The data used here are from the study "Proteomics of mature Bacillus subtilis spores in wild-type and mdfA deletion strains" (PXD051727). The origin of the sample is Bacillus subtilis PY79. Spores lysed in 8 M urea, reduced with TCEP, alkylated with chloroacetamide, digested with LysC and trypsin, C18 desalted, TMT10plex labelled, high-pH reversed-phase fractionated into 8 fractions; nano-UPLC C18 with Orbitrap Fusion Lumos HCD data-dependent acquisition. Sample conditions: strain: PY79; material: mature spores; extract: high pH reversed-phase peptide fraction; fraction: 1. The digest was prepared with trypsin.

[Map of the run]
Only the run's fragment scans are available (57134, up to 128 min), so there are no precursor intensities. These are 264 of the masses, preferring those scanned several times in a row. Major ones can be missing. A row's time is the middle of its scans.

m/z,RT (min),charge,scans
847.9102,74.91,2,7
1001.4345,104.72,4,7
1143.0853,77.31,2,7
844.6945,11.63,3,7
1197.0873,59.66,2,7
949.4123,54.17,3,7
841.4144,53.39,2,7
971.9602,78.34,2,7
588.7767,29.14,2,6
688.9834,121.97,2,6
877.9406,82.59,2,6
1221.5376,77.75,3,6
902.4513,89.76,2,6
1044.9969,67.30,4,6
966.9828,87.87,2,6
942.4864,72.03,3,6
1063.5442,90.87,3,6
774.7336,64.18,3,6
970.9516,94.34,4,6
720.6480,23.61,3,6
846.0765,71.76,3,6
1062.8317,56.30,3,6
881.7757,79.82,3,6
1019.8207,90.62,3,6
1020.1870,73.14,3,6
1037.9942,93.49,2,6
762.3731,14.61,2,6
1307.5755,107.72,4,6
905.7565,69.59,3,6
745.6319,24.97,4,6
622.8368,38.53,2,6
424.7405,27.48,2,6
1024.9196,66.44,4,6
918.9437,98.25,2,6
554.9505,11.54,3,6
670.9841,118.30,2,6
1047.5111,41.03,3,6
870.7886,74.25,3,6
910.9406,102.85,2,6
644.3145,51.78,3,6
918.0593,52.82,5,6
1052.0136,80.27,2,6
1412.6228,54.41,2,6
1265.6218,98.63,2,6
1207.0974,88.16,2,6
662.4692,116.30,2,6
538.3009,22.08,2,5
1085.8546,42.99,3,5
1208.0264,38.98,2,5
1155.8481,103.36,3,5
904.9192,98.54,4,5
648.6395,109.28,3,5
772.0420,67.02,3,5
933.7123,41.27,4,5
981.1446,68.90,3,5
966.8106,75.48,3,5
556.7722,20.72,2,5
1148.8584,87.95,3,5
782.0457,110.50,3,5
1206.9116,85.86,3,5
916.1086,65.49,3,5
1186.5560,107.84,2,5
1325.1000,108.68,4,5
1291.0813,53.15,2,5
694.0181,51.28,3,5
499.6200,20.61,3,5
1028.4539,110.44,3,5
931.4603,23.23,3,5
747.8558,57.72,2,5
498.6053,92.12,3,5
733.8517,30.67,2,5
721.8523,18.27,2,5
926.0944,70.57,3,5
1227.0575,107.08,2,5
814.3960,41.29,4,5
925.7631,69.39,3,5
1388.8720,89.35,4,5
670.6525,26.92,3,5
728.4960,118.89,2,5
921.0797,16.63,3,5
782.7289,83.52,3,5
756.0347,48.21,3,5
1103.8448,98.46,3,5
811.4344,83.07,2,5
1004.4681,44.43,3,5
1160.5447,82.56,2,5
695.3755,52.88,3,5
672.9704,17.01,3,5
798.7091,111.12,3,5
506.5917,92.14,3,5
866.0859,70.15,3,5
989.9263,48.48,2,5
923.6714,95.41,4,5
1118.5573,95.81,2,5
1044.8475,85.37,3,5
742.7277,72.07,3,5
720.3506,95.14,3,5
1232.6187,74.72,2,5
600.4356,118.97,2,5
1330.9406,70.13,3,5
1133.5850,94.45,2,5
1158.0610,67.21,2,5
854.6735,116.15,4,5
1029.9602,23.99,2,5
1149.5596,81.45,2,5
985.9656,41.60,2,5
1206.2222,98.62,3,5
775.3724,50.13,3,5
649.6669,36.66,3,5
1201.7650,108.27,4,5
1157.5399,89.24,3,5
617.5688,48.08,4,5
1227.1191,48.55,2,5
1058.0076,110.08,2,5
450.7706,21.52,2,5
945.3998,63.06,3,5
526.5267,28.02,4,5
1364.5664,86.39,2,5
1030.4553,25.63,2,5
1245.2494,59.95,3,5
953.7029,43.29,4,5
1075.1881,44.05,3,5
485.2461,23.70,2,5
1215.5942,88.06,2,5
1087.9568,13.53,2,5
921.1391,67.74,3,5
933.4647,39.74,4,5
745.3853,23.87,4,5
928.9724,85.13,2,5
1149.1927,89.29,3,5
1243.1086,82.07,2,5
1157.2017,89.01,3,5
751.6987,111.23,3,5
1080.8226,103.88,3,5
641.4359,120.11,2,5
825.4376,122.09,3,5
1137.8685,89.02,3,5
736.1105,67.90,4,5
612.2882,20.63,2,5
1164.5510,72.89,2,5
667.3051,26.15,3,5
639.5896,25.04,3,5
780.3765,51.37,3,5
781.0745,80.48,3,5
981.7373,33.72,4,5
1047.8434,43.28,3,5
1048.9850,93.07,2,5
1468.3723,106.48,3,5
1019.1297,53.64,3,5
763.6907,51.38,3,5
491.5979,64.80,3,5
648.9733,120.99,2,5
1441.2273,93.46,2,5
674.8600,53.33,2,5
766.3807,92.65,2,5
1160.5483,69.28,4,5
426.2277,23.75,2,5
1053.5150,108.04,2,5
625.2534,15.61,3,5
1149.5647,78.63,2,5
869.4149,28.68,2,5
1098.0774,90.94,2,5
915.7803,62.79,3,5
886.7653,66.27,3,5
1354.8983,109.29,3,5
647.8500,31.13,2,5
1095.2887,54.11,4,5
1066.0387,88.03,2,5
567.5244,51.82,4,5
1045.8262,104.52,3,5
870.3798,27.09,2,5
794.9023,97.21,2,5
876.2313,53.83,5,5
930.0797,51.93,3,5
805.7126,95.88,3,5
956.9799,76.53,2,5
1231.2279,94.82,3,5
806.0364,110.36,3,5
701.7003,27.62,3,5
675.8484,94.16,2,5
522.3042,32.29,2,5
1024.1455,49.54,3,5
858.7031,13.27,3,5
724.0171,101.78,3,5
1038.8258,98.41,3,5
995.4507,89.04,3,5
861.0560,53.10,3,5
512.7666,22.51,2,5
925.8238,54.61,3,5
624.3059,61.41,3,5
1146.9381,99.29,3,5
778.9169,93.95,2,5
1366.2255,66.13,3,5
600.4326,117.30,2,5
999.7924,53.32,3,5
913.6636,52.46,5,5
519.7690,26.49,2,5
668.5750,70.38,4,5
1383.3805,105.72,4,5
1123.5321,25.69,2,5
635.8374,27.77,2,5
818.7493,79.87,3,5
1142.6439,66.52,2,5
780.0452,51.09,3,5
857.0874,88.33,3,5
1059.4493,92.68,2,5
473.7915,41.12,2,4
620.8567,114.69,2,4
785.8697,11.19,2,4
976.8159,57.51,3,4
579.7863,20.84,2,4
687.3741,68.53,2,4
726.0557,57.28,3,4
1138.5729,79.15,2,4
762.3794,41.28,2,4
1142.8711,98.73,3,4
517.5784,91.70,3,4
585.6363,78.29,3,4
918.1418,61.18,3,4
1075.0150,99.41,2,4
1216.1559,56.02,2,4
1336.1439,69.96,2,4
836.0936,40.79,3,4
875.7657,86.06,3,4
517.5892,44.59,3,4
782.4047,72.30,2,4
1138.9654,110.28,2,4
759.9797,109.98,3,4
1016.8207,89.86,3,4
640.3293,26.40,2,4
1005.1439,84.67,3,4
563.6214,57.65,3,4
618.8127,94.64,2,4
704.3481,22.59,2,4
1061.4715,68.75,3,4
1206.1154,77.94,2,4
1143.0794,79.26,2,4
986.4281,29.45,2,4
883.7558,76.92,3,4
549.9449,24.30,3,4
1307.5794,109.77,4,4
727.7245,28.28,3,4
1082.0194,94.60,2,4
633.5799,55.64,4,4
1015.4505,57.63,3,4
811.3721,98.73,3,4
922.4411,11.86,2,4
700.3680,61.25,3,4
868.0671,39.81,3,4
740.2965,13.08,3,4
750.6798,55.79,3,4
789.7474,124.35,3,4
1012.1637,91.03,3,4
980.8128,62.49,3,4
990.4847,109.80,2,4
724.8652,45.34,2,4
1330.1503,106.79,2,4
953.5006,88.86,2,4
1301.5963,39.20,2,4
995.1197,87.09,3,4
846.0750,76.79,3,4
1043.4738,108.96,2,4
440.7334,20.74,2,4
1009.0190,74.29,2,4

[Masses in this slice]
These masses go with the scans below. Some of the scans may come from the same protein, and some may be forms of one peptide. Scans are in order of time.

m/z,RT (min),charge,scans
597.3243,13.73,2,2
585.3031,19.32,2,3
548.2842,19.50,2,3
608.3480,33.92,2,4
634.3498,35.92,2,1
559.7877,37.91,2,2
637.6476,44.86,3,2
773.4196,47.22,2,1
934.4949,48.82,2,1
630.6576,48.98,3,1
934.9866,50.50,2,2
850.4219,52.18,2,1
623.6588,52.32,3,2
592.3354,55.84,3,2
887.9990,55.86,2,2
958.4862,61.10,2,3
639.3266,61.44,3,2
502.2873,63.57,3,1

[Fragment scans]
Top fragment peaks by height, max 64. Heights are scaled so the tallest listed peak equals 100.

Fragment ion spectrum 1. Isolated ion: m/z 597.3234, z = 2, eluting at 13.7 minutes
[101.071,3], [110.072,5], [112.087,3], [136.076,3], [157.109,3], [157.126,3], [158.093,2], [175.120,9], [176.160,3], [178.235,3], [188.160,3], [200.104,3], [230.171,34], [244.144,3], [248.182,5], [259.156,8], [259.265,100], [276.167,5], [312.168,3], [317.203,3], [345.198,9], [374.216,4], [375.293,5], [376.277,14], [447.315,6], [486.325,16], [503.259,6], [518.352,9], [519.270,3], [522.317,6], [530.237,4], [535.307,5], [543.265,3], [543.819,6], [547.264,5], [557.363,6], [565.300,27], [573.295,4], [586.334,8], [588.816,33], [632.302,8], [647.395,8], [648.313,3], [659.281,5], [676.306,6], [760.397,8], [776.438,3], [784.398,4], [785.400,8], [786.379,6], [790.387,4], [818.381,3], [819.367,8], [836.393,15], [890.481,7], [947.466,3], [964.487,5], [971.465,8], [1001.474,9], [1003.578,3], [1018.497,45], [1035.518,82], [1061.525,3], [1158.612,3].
Matches:
  RFNEEAAK[+229.1629] | 0.98
Assignments: y1 +K[+229.1629] = 376.277, y2 +A = 447.315, y3 +A = 518.352, y4 +E = 647.395, y5 +E = 776.438, y6 +N = 890.481, b4 = 547.264, b5 +E = 676.306, b7 +AA = 818.381, b4-NH3 = 530.237, b5-NH3 = 659.281, a4 = 519.270, a5 = 648.313, a7 = 790.387, parent-NH3²⁺ = 588.816, R-NH3 immonium = 112.087, intact tag = 230.171

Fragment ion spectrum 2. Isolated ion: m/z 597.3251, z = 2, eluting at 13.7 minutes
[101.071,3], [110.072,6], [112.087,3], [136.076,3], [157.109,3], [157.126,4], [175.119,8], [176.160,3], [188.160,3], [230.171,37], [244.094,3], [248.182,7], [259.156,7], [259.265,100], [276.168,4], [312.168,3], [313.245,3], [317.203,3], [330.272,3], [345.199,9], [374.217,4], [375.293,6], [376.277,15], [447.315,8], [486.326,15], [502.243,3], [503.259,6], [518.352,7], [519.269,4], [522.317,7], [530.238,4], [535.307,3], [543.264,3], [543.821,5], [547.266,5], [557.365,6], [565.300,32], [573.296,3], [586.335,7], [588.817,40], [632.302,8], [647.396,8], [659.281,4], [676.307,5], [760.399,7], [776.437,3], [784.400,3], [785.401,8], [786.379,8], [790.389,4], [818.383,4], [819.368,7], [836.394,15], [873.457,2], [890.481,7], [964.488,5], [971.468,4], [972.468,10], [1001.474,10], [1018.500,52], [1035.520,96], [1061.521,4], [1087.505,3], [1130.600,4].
The same precursor as scan 1 and at about the same time. Shared peaks include scan 1's b5, b7, y1, y2, y3, y4, y5 and y6.
Matches:
  RFNEEAAK[+229.1629] | 0.98
Assignments: y1 +K[+229.1629] = 376.277, y2 +A = 447.315, y3 +A = 518.352, y4 +E = 647.396, y5 +E = 776.437, y6 +N = 890.481, b4 = 547.266, b5 +E = 676.307, b7 +AA = 818.383, y6-NH3 = 873.457, b4-NH3 = 530.238, b5-NH3 = 659.281, a4 = 519.269, a7 = 790.389, parent-NH3²⁺ = 588.817, R-NH3 immonium = 112.087, intact tag = 230.171

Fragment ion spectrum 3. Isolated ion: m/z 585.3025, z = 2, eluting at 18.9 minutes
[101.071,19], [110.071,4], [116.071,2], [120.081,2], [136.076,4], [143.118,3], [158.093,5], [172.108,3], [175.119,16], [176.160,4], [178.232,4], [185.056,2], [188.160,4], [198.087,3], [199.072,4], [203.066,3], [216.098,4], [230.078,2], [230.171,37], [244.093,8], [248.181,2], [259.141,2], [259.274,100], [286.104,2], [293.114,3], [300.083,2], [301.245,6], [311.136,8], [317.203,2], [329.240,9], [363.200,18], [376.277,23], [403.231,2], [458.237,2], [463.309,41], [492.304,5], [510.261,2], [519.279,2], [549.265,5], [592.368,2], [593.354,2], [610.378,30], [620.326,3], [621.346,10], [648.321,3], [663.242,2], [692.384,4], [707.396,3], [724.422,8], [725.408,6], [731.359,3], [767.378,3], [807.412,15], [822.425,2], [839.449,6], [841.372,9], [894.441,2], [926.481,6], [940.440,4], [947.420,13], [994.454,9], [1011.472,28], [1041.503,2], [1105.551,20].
Matches:
  [+229.1629]-VYEADSTR | 0.99
Assignments: y1 +R = 175.119, y3 +ST = 363.200, y5 +AD = 549.265, y7 +YE = 841.372, b1 +[+229.1629]-V = 329.240, b2 +Y = 492.304, b3 +E = 621.346, b4 +A = 692.384, b5 +D = 807.412, b6 +S = 894.441, y1-NH3 = 158.093, y2-NH3 = 259.141, a1 = 301.245, a3 = 593.354, Y immonium = 136.076, intact tag = 230.171

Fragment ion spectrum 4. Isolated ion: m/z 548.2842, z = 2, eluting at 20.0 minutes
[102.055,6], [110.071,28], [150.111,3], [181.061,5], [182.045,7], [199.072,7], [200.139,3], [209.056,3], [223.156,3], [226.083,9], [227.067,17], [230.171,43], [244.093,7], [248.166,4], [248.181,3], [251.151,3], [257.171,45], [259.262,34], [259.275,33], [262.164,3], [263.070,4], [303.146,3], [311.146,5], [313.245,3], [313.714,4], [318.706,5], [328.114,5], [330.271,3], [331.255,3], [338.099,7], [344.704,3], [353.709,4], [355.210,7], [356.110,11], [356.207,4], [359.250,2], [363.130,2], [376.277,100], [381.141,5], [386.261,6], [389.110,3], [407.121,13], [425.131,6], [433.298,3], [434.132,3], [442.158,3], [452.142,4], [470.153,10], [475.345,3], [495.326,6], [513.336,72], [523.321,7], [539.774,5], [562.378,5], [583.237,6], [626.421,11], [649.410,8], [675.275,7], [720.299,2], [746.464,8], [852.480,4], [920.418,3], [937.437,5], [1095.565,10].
Matches:
  DM[+15.9949]SPSSVK[+229.1629] | 0.99
Assignments: y1 +K[+229.1629] = 376.277, y2 +V = 475.345, y3 +S = 562.378, y4 +S = 649.410, y5 +P = 746.464, b2 +DM[+15.9949] = 263.070, y1-NH3 = 359.250, b2-CH4SO = 199.072, parent-NH3²⁺ = 539.774, parent = 1095.565, intact tag = 230.171

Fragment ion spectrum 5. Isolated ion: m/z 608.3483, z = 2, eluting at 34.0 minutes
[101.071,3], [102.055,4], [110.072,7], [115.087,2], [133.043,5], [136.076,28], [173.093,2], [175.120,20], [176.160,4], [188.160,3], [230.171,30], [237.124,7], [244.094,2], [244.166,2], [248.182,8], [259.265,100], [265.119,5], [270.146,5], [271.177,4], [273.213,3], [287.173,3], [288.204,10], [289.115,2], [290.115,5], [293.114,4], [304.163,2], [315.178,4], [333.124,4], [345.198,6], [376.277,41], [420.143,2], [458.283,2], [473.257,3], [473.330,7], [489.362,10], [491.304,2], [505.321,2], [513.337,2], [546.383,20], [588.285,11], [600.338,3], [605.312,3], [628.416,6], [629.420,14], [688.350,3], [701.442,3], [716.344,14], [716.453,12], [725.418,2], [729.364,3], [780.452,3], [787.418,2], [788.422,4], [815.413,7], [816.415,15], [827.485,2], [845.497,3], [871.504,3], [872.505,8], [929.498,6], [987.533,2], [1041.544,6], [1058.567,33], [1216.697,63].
Matches:
  [+229.1629]-DQN[+0.9840]QVILR | 0.90
Assignments: y1 +R = 175.120, y2 +L = 288.204, y5 +QVI = 628.416, y7 +QN[+0.9840] = 871.504, b1 +[+229.1629]-D = 345.198, b2 +Q = 473.257, b3 +N[+0.9840] = 588.285, b4 +Q = 716.344, b5 +V = 815.413, y2-NH3 = 271.177, a4 = 688.350, a5 = 787.418, Q immonium = 101.071, intact tag = 230.171

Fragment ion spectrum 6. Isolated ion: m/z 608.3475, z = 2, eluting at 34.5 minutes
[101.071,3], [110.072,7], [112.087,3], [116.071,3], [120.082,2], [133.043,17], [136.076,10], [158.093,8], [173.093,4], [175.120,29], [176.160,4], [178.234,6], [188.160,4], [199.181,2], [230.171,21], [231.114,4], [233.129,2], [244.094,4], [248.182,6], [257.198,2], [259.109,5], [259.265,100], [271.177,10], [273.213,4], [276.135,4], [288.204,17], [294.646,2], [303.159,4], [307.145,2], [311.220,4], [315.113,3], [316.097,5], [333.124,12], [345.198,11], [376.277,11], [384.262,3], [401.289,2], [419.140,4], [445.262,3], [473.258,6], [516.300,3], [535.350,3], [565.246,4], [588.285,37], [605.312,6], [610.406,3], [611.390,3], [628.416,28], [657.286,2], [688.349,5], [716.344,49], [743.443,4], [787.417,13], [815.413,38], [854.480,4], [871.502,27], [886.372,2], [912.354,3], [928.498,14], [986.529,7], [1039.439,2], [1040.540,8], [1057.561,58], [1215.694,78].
The same precursor as scan 5. Shared peaks include that scan's b2, b3, b4, b5, y1, y2, y5 and y7.
Matches:
  [+229.1629]-DQN[+0.9840]QVILR | 0.99
Assignments: y1 +R = 175.120, y2 +L = 288.204, y3 +I = 401.289, y5 +QV = 628.416, y6 +N[+0.9840] = 743.443, y7 +Q = 871.502, b1 +[+229.1629]-D = 345.198, b2 +Q = 473.258, b3 +N[+0.9840] = 588.285, b4 +Q = 716.344, b5 +V = 815.413, b6 +I = 928.498, y1-NH3 = 158.093, y2-NH3 = 271.177, y3-NH3 = 384.262, y5-NH3 = 611.390, y7-NH3 = 854.480, a2 = 445.262, a4 = 688.349, a5 = 787.417, parent = 1215.694, Q immonium = 101.071, R-NH3 immonium = 112.087, intact tag = 230.171

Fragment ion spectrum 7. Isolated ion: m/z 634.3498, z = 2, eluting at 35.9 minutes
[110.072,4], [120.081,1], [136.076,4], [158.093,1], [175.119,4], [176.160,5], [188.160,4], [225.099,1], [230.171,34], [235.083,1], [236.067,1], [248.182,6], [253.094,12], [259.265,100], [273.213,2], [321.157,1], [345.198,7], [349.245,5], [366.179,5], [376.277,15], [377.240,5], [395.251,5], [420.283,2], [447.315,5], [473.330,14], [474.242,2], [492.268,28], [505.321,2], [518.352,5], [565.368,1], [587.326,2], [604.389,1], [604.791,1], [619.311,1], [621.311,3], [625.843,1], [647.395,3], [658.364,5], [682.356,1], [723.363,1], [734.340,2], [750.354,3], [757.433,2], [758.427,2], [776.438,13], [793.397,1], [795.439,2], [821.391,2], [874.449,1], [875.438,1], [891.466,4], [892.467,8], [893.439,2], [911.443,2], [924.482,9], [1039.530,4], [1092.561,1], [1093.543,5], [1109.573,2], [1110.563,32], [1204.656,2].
Relative to scan 2, this peptide measures about 74.05 Da heavier. Shared peaks include that scan's y1, y2, y3, y4 and y5. Shifted by that mass: that scan's b4 to 621.311 (b3 here), b5 to 750.354 (b4 here).
Matches:
  [+229.1629]-FN[+0.9840]EEAAK[+229.1629] | 0.99
Assignments: y1 +K[+229.1629] = 376.277, y2 +A = 447.315, y3 +A = 518.352, y4 +E = 647.395, y5 +E = 776.438, y6 +N[+0.9840] = 891.466, b1 +[+229.1629]-F = 377.240, b2 +N[+0.9840] = 492.268, b3 +E = 621.311, b4 +E = 750.354, b5 +A = 821.391, y5-H2O = 758.427, a1 = 349.245, a5 = 793.397, parent-NH3²⁺ = 625.843, F immonium = 120.081, intact tag = 230.171

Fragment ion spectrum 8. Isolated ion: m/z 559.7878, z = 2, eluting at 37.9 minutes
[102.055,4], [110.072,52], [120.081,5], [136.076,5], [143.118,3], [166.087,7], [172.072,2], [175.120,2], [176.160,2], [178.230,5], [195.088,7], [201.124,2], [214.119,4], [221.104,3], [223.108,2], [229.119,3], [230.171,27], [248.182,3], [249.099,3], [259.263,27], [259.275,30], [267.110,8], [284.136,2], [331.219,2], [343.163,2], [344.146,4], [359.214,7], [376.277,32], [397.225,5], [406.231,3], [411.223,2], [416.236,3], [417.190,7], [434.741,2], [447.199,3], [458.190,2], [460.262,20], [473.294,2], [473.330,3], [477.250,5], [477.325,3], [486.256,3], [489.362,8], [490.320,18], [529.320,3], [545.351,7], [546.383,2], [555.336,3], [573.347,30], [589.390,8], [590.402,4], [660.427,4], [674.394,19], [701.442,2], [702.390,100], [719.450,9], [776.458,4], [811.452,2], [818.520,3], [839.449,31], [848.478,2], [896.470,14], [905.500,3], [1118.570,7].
Matches:
  [+229.1629]-ETLEHGGF | 0.99
Assignments: y1 +F = 166.087, y2 +G = 223.108, y4 +HG = 417.190, b1 +[+229.1629]-E = 359.214, b2 +T = 460.262, b3 +L = 573.347, b4 +E = 702.390, b5 +H = 839.449, b6 +G = 896.470, b7²⁺ +G = 477.250, b3-H2O = 555.336, b5-H2O²⁺ = 411.223, a1 = 331.219, a3 = 545.351, a4 = 674.394, a5 = 811.452, parent = 1118.570, int HG = 195.088, int EH-H2O = 249.099, int EH = 267.110, E immonium = 102.055, H immonium = 110.072, F immonium = 120.081, intact tag = 230.171

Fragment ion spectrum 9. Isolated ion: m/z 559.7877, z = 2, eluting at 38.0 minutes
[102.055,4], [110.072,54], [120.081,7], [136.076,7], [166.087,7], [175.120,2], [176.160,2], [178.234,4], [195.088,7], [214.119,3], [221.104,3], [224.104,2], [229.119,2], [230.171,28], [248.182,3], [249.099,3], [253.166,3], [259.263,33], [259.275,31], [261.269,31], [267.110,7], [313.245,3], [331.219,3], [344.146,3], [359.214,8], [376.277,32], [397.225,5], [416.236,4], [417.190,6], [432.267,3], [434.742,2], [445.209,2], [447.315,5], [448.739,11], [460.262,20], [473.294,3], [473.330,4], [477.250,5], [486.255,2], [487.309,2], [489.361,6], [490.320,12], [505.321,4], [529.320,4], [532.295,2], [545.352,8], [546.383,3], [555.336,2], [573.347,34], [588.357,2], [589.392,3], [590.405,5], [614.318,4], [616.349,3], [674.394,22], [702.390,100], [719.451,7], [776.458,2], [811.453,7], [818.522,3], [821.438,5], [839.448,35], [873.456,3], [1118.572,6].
The same precursor as scan 8 and at about the same time. Recurring here: scan 8's b1, b2, b3, b4, b5, b7²⁺, y1 and y4.
Matches:
  [+229.1629]-ETLEHGGF | 0.99
Assignments: y1 +F = 166.087, y4 +HGG = 417.190, b1 +[+229.1629]-E = 359.214, b2 +T = 460.262, b3 +L = 573.347, b4 +E = 702.390, b5 +H = 839.448, b6²⁺ +G = 448.739, b7²⁺ +G = 477.250, b3-H2O = 555.336, b5-H2O = 821.438, a1 = 331.219, a2 = 432.267, a3 = 545.352, a4 = 674.394, a5 = 811.453, parent = 1118.572, int HG = 195.088, int EH-H2O = 249.099, int EH = 267.110, E immonium = 102.055, H immonium = 110.072, F immonium = 120.081, intact tag = 230.171

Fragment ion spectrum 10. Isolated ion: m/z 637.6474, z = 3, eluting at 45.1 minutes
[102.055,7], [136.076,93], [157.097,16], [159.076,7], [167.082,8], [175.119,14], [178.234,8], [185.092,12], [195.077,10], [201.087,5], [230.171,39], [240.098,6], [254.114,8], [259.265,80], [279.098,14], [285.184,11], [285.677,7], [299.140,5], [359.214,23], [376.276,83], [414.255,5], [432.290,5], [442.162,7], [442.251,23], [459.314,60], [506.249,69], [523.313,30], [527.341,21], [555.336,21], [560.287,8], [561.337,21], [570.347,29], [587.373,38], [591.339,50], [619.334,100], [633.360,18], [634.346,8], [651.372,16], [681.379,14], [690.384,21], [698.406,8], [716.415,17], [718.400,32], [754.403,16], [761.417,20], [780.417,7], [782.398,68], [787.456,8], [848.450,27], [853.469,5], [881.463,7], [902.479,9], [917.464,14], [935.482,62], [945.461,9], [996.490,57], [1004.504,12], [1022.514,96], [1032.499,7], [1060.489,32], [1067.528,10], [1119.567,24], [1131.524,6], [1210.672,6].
Matches:
  [+229.1629]-EM[+15.9949]IYYDAEQM[+15.9949]K[+229.1629] | 0.99
Assignments: y1 +K[+229.1629] = 376.276, y2 +M[+15.9949] = 523.313, y3 +Q = 651.372, y4 +E = 780.417, b1 +[+229.1629]-E = 359.214, b2 +M[+15.9949] = 506.249, b3 +I = 619.334, b4 +Y = 782.398, b5 +Y = 945.461, b6 +D = 1060.489, b7 +A = 1131.524, y2-CH4SO = 459.314, y3-CH4SO = 587.373, y3-H2O = 633.360, y3-NH3 = 634.346, y4-CH4SO = 716.415, y5-CH4SO = 787.456, y6-CH4SO = 902.479, b2-CH4SO = 442.251, b3-CH4SO = 555.336, b4-CH4SO = 718.400, b5-CH4SO = 881.463, b6-CH4SO = 996.490, b7-CH4SO = 1067.528, a3 = 591.339, a4 = 754.403, a5 = 917.464, a6 = 1032.499, int YYD = 442.162, E immonium = 102.055, Y immonium = 136.076, intact tag = 230.171

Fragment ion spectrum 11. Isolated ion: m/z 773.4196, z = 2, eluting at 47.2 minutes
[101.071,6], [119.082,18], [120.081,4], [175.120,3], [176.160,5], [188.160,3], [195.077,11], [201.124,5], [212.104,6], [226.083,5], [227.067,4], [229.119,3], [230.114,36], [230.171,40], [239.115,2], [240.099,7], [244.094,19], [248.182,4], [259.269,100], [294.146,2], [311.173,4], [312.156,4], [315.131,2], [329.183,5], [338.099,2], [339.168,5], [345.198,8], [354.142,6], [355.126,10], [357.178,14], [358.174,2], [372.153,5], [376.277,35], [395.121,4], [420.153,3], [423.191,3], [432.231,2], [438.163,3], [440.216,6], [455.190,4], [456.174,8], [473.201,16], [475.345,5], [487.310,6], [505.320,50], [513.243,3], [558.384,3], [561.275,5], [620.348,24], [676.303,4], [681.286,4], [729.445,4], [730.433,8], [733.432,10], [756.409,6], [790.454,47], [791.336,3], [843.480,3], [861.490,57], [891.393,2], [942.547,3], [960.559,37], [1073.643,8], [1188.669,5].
Matches:
  TQQDIVAGLDEK[+229.1629] | 0.99
Assignments: y1 +K[+229.1629] = 376.277, y2 +E = 505.320, y3 +D = 620.348, y4 +L = 733.432, y5 +G = 790.454, y6 +A = 861.490, y7 +V = 960.559, y8 +I = 1073.643, y9 +D = 1188.669, b2 +TQ = 230.114, b3 +Q = 358.174, b4 +D = 473.201, y2-H2O = 487.310, y6-H2O = 843.480, y7-H2O = 942.547, b2-H2O = 212.104, b4-H2O = 455.190, b4-NH3 = 456.174, int DI-CO = 201.124, int DI = 229.119, int QD = 244.094, int QDI = 357.178, int QQD = 372.153, Q immonium = 101.071, intact tag = 230.171

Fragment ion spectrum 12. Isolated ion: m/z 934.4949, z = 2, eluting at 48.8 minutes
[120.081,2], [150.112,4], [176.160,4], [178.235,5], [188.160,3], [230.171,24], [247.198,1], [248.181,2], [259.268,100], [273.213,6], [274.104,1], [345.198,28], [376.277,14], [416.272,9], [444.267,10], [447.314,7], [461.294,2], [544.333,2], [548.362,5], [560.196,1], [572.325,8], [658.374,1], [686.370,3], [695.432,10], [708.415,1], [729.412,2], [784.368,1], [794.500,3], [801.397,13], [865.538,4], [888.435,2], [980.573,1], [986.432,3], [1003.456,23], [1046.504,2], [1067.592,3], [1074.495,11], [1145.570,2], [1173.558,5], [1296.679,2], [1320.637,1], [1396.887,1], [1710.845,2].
Matches:
  [+229.1629]-DVQNDSDAVFTAK[+229.1629] | 0.99
Assignments: y1 +K[+229.1629] = 376.277, y2 +A = 447.314, y3 +T = 548.362, y4 +F = 695.432, y5 +V = 794.500, y6 +A = 865.538, y7 +D = 980.573, y8 +S = 1067.592, y10 +ND = 1296.679, b1 +[+229.1629]-D = 345.198, b2 +V = 444.267, b3 +Q = 572.325, b4 +N = 686.370, b5 +D = 801.397, b6 +S = 888.435, b7 +D = 1003.456, b8 +A = 1074.495, b9 +V = 1173.558, b10 +F = 1320.637, b5-NH3 = 784.368, b7-NH3 = 986.432, a2 = 416.272, a3 = 544.333, a4 = 658.374, a8 = 1046.504, a9 = 1145.570, int SDA = 274.104, F immonium = 120.081, intact tag = 230.171

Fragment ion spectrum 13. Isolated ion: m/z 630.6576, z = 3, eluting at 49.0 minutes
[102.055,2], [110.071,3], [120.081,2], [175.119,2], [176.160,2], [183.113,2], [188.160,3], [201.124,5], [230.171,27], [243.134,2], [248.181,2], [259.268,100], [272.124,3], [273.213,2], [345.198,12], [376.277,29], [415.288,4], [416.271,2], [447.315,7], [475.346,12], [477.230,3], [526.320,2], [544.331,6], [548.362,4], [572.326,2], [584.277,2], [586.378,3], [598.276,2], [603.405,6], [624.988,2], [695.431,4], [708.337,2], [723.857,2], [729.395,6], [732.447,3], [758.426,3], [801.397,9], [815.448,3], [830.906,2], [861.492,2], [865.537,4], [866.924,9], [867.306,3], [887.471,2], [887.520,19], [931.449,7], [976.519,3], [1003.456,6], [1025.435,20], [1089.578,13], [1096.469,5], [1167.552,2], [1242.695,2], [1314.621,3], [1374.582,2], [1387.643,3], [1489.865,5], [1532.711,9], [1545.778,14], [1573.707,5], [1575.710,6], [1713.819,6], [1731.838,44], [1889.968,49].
Matches: unidentified

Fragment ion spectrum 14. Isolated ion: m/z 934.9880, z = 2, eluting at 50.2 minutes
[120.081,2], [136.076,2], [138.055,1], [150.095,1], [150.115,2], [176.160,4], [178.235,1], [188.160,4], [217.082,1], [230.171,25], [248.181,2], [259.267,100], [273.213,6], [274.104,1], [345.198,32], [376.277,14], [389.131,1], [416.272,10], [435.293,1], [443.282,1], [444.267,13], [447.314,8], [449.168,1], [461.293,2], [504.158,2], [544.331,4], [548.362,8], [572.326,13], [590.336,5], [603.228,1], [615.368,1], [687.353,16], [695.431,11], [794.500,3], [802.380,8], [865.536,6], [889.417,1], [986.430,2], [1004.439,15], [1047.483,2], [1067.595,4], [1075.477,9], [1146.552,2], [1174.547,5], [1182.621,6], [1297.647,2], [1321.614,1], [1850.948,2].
Against scan 12, the neutral mass is about 0.99 Da heavier. Shared peaks include scan 12's b3, y1, y2, y3, y4, y5, y6 and y8. Moved by the same mass: that scan's b4 to 687.353, b5 to 802.380, b6 to 889.417, b7 to 1004.439, b8 to 1075.477.
Matches:
  [+229.1629]-DVQN[+0.9840]DSDAVFTAK[+229.1629] | 0.99
Assignments: y1 +K[+229.1629] = 376.277, y2 +A = 447.314, y3 +T = 548.362, y4 +F = 695.431, y5 +V = 794.500, y6 +A = 865.536, y8 +SD = 1067.595, y9 +D = 1182.621, y10 +N[+0.9840] = 1297.647, b1 +[+229.1629]-D = 345.198, b2 +V = 444.267, b3 +Q = 572.326, b4 +N[+0.9840] = 687.353, b5 +D = 802.380, b6 +S = 889.417, b7 +D = 1004.439, b8 +A = 1075.477, b9 +V = 1174.547, b10 +F = 1321.614, b7-H2O = 986.430, a2 = 416.272, a3 = 544.331, a8 = 1047.483, a9 = 1146.552, int SDA = 274.104, int DSDA = 389.131, F immonium = 120.081, intact tag = 230.171

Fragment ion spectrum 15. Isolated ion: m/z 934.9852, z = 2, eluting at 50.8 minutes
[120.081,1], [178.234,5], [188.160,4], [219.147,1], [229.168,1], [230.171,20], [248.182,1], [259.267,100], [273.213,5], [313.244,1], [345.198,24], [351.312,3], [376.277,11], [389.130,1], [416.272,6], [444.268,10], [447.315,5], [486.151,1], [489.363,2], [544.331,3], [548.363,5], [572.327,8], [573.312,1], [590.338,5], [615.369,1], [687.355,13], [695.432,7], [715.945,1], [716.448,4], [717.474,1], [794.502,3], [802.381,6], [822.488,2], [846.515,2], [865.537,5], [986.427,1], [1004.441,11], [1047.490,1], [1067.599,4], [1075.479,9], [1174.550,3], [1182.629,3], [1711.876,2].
Same precursor as scan 14. The peaks in common include that scan's y1, y2, y3, y4, y5, y6, y8 and y9.
Matches:
  [+229.1629]-DVQN[+0.9840]DSDAVFTAK[+229.1629] | 0.95
  [+229.1629]-DVQ[+0.9840]NDSDAVFTAK[+229.1629] | 0.05
The site of the modification is ambiguous.
Assignments for the first candidate: y1 +K[+229.1629] = 376.277, y2 +A = 447.315, y3 +T = 548.363, y4 +F = 695.432, y5 +V = 794.502, y6 +A = 865.537, y8 +SD = 1067.599, y9 +D = 1182.629, b1 +[+229.1629]-D = 345.198, b2 +V = 444.268, b3 +Q = 572.327, b4 +N[+0.9840] = 687.355, b5 +D = 802.381, b7 +SD = 1004.441, b8 +A = 1075.479, b9 +V = 1174.550, b7-H2O = 986.427, a2 = 416.272, a3 = 544.331, a8 = 1047.490, int DSDA = 389.130, F immonium = 120.081, intact tag = 230.171

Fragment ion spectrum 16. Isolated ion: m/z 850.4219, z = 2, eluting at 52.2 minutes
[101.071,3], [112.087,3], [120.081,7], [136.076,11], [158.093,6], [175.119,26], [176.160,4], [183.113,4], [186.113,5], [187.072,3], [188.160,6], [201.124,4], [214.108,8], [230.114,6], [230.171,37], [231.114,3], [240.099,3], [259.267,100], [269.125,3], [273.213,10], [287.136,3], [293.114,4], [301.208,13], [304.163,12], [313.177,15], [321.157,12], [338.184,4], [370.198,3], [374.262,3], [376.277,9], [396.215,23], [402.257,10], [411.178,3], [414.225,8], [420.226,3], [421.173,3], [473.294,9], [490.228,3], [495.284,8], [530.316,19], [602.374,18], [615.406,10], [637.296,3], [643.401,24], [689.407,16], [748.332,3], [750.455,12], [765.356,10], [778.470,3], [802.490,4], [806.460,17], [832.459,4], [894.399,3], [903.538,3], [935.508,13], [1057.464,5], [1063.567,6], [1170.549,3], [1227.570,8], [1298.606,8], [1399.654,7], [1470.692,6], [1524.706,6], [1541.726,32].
Matches:
  [+229.1629]-ATAGLYEQFGEER | 0.90
Assignments: y1 +R = 175.119, y2 +E = 304.163, y4 +GE = 490.228, y5 +F = 637.296, y6 +Q = 765.356, y7 +E = 894.399, y8 +Y = 1057.464, y9 +L = 1170.549, y10 +G = 1227.570, y11 +A = 1298.606, y12 +T = 1399.654, b1 +[+229.1629]-A = 301.208, b2 +T = 402.257, b3 +A = 473.294, b4 +G = 530.316, b5 +L = 643.401, b6 +Y = 806.460, b7 +E = 935.508, b8 +Q = 1063.567, y1-NH3 = 158.093, y2-NH3 = 287.136, y6-NH3 = 748.332, a1 = 273.213, a2 = 374.262, a5 = 615.406, a6 = 778.470, int TAG = 230.114, int YEQ = 421.173, Q immonium = 101.071, R-NH3 immonium = 112.087, F immonium = 120.081, Y immonium = 136.076, intact tag = 230.171

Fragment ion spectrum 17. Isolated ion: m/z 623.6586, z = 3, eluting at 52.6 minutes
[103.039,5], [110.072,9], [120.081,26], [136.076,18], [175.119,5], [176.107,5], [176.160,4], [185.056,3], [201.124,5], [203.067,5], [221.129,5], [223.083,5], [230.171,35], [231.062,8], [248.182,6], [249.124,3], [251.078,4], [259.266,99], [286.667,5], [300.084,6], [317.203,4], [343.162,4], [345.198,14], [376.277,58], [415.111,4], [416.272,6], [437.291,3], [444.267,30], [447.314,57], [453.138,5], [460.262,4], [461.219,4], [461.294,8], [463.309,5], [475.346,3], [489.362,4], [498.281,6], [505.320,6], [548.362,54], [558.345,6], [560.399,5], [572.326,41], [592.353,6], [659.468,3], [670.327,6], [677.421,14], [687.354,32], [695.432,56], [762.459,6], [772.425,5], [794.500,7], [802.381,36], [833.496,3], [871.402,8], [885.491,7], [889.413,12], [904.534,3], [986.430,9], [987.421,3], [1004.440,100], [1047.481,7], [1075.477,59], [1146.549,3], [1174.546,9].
Same neutral mass as scan 15, at another charge, but 2 min later. The peaks in common include that scan's b7, b8, b9, y1, y2, y3, y4 and y5.
Matches:
  [+229.1629]-DVQN[+0.9840]DSDAVFTAK[+229.1629] | 0.99
Assignments: y1 +K[+229.1629] = 376.277, y2 +A = 447.314, y3 +T = 548.362, y4 +F = 695.432, y5 +V = 794.500, b1 +[+229.1629]-D = 345.198, b2 +V = 444.267, b3 +Q = 572.326, b4 +N[+0.9840] = 687.354, b5 +D = 802.381, b6 +S = 889.413, b7 +D = 1004.440, b8 +A = 1075.477, b9 +V = 1174.546, y4-H2O = 677.421, b4-NH3 = 670.327, b6-H2O = 871.402, b7-H2O = 986.430, b7-NH3 = 987.421, a1 = 317.203, a2 = 416.272, a8 = 1047.481, a9 = 1146.549, int DS-H2O = 185.056, int DS = 203.067, int FT-CO = 221.129, int N[+0.9840]D = 231.062, int FT = 249.124, int VQN[+0.9840] = 343.162, F immonium = 120.081, intact tag = 230.171

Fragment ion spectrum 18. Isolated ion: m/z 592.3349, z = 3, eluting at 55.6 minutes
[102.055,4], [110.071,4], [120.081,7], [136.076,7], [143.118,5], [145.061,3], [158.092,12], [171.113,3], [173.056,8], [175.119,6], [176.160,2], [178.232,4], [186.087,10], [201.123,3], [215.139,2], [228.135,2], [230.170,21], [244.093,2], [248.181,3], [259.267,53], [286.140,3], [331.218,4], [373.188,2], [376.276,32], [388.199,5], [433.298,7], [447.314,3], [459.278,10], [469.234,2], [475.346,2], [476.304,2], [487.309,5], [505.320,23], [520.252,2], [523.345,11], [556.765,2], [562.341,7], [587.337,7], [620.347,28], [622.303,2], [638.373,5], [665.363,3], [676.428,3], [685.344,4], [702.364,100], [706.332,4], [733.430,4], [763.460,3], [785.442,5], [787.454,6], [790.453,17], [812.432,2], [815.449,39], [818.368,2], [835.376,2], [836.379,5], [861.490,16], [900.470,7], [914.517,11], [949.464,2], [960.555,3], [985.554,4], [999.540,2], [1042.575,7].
Relative to scan 11, this peptide measures about 229.16 Da heavier. Recurring here: scan 11's y1, y2, y3, y4, y5, y6 and y7. Moved by the same mass: that scan's b2 to 459.278, b3 to 587.337, b4 to 702.364.
Matches:
  [+229.1629]-TQQDIVAGLDEK[+229.1629] | 0.99
Assignments: y1 +K[+229.1629] = 376.276, y2 +E = 505.320, y3 +D = 620.347, y4 +L = 733.430, y5 +G = 790.453, y6 +A = 861.490, y7 +V = 960.555, b1 +[+229.1629]-T = 331.218, b2 +Q = 459.278, b3 +Q = 587.337, b4 +D = 702.364, b5 +I = 815.449, b6 +V = 914.517, b7 +A = 985.554, b8 +G = 1042.575, y2-H2O = 487.309, b4-NH3 = 685.344, a5 = 787.454, int VA-CO = 143.118, int VA = 171.113, int VAG = 228.135, int QD = 244.093, int GLD = 286.140, E immonium = 102.055, intact tag = 230.170

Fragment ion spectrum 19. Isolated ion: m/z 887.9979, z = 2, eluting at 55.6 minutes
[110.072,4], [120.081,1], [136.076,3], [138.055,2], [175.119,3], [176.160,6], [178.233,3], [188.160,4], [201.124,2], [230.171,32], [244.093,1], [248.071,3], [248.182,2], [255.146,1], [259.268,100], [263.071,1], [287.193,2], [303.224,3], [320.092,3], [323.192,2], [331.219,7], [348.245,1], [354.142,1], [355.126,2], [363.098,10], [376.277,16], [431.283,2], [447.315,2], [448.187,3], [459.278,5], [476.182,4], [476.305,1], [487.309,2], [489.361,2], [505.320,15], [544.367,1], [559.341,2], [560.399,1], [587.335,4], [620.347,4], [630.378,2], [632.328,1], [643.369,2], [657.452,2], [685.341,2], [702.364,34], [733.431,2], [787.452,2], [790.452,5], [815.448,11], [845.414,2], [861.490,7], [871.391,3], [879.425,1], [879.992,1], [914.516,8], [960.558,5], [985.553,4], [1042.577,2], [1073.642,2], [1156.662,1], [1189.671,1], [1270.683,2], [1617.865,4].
The same neutral mass as scan 18, in a different charge state and at about the same time. Shared peaks include that scan's b8, y1, y2, y3, y4, y5, y6 and y7.
Matches:
  [+229.1629]-TQQDIVAGLDEK[+229.1629] | 0.99
Assignments: y1 +K[+229.1629] = 376.277, y2 +E = 505.320, y3 +D = 620.347, y4 +L = 733.431, y5 +G = 790.452, y6 +A = 861.490, y7 +V = 960.558, y8 +I = 1073.642, b1 +[+229.1629]-T = 331.219, b2 +Q = 459.278, b3 +Q = 587.335, b4 +D = 702.364, b5 +I = 815.448, b6 +V = 914.516, b7 +A = 985.553, b8 +G = 1042.577, b10 +LD = 1270.683, y2-H2O = 487.309, b4-NH3 = 685.341, a1 = 303.224, a2 = 431.283, a3 = 559.341, a5 = 787.452, intact tag = 230.171

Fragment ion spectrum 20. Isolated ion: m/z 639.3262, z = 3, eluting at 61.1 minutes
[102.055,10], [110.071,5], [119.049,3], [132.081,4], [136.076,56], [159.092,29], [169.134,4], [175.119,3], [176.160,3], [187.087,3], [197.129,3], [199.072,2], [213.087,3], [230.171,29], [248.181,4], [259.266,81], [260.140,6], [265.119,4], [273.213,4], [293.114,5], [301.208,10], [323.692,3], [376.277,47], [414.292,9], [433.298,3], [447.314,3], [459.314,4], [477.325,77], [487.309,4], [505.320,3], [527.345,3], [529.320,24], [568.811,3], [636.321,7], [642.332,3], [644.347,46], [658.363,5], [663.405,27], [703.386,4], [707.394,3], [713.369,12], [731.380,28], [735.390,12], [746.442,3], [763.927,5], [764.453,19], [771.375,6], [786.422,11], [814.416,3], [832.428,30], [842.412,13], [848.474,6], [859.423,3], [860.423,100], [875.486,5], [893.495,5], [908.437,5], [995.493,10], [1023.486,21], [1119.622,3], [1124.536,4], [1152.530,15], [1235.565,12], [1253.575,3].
Matches:
  [+229.1629]-ALDDSEYETWTK[+229.1629] | 0.99
Assignments: y1 +K[+229.1629] = 376.277, y2 +T = 477.325, y3 +W = 663.405, y4 +T = 764.453, y5 +E = 893.495, b1 +[+229.1629]-A = 301.208, b2 +L = 414.292, b3 +D = 529.320, b4 +D = 644.347, b5 +S = 731.380, b6 +E = 860.423, b7 +Y = 1023.486, b8 +E = 1152.530, b9 +T = 1253.575, y2-H2O = 459.314, y3-NH3²⁺ = 323.692, y4-H2O = 746.442, y5-H2O = 875.486, b5-H2O = 713.369, b6-H2O = 842.412, b9-H2O = 1235.565, a1 = 273.213, a5 = 703.386, a6 = 832.428, a7 = 995.493, a8 = 1124.536, int EY-CO = 265.119, int EY = 293.114, E immonium = 102.055, Y immonium = 136.076, W immonium = 159.092, intact tag = 230.171

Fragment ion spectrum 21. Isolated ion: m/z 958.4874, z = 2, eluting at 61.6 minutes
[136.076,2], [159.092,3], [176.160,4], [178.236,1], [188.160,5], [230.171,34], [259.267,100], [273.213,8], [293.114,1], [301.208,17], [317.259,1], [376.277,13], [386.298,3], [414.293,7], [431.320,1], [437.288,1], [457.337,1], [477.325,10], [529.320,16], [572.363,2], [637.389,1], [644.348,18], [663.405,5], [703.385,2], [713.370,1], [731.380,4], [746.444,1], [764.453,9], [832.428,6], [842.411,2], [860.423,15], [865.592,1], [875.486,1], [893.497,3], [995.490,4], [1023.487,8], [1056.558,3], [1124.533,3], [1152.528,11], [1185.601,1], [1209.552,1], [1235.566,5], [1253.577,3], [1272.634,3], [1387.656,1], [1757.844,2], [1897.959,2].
Same neutral mass as scan 20, in a different charge state and at about the same time. Shared peaks include scan 20's b7, b8, b9, y1, y2, y3, y4 and y5.
Matches:
  [+229.1629]-ALDDSEYETWTK[+229.1629] | 0.99
Assignments: y1 +K[+229.1629] = 376.277, y2 +T = 477.325, y3 +W = 663.405, y4 +T = 764.453, y5 +E = 893.497, y6 +Y = 1056.558, y7 +E = 1185.601, y8 +S = 1272.634, y9 +D = 1387.656, b1 +[+229.1629]-A = 301.208, b2 +L = 414.293, b3 +D = 529.320, b4 +D = 644.348, b5 +S = 731.380, b6 +E = 860.423, b7 +Y = 1023.487, b8 +E = 1152.528, b9 +T = 1253.577, y4-H2O = 746.444, y5-H2O = 875.486, b5-H2O = 713.370, b6-H2O = 842.411, b9-H2O = 1235.566, a1 = 273.213, a2 = 386.298, a5 = 703.385, a6 = 832.428, a7 = 995.490, a8 = 1124.533, int EY = 293.114, Y immonium = 136.076, W immonium = 159.092, intact tag = 230.171

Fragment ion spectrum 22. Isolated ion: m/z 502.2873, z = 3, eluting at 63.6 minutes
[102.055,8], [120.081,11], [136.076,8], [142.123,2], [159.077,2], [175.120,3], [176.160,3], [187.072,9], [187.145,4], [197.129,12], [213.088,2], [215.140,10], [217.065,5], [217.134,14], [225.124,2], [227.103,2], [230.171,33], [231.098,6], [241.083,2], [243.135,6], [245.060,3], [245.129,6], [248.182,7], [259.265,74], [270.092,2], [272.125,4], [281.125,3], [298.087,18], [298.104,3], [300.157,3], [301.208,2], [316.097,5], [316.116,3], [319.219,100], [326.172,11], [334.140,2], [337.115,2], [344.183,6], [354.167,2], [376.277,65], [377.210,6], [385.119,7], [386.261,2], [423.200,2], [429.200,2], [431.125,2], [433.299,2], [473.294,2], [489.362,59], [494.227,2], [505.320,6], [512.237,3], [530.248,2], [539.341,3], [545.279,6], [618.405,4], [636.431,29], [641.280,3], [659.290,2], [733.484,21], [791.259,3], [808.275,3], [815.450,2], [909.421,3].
Matches:
  LTEIEGEPFLK[+229.1629] | 0.99
Assignments: y1 +K[+229.1629] = 376.277, y2 +L = 489.362, y3 +F = 636.431, y4 +P = 733.484, b2 +LT = 215.140, b3 +E = 344.183, b2-H2O = 197.129, b3-H2O = 326.172, a2 = 187.145, int EGE-H2O = 298.104, int IEG = 300.157, int EGE = 316.116, int EIEG = 429.200, E immonium = 102.055, F immonium = 120.081, intact tag = 230.171

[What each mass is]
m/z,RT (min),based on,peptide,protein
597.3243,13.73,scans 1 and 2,RFNEEAAK[+229.1629],tpx
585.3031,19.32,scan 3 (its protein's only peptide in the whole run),[+229.1629]-VYEADSTR,yojO (rests on one peptide)
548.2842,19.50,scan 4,DM[+15.9949]SPSSVK[+229.1629],ydcC
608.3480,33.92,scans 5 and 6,[+229.1629]-DQN[+0.9840]QVILR,ydcC
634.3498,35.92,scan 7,[+229.1629]-FN[+0.9840]EEAAK[+229.1629],tpx
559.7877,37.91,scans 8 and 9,[+229.1629]-ETLEHGGF,cotS
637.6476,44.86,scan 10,[+229.1629]-EM[+15.9949]IYYDAEQM[+15.9949]K[+229.1629],cotS
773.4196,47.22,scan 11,TQQDIVAGLDEK[+229.1629],ydcC
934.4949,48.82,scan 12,[+229.1629]-DVQNDSDAVFTAK[+229.1629],ydcC
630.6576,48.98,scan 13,unlabelled,-
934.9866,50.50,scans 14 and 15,[+229.1629]-DVQN[+0.9840]DSDAVFTAK[+229.1629],ydcC
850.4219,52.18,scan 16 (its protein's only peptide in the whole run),[+229.1629]-ATAGLYEQFGEER,bfmBAB (rests on one peptide)
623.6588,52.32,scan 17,[+229.1629]-DVQN[+0.9840]DSDAVFTAK[+229.1629],ydcC
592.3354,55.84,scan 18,[+229.1629]-TQQDIVAGLDEK[+229.1629],ydcC
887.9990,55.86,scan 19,[+229.1629]-TQQDIVAGLDEK[+229.1629],ydcC
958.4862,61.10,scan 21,[+229.1629]-ALDDSEYETWTK[+229.1629],cotS
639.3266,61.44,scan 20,[+229.1629]-ALDDSEYETWTK[+229.1629],cotS
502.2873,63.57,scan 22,LTEIEGEPFLK[+229.1629],cotS

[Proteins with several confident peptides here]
- Scans 1, 2 and 7: 2 peptides of Thiol peroxidase (tpx, P80864). These scans cover residues 66-73 of its 167 residues.
- Scans 4, 5, 6, 11, 12, 14, 15, 17, 18 and 19: 4 peptides of Sporulation protein YdcC (ydcC, P96619). These scans cover residues 28-39, 85-92, 130-142 and 171-178 of its 338 residues.
- Scans 8, 9, 10, 20, 21 and 22: 4 peptides of Spore coat protein S (cotS, P46914). These scans cover residues 105-115, 193-212 and 222-232 of its 351 residues.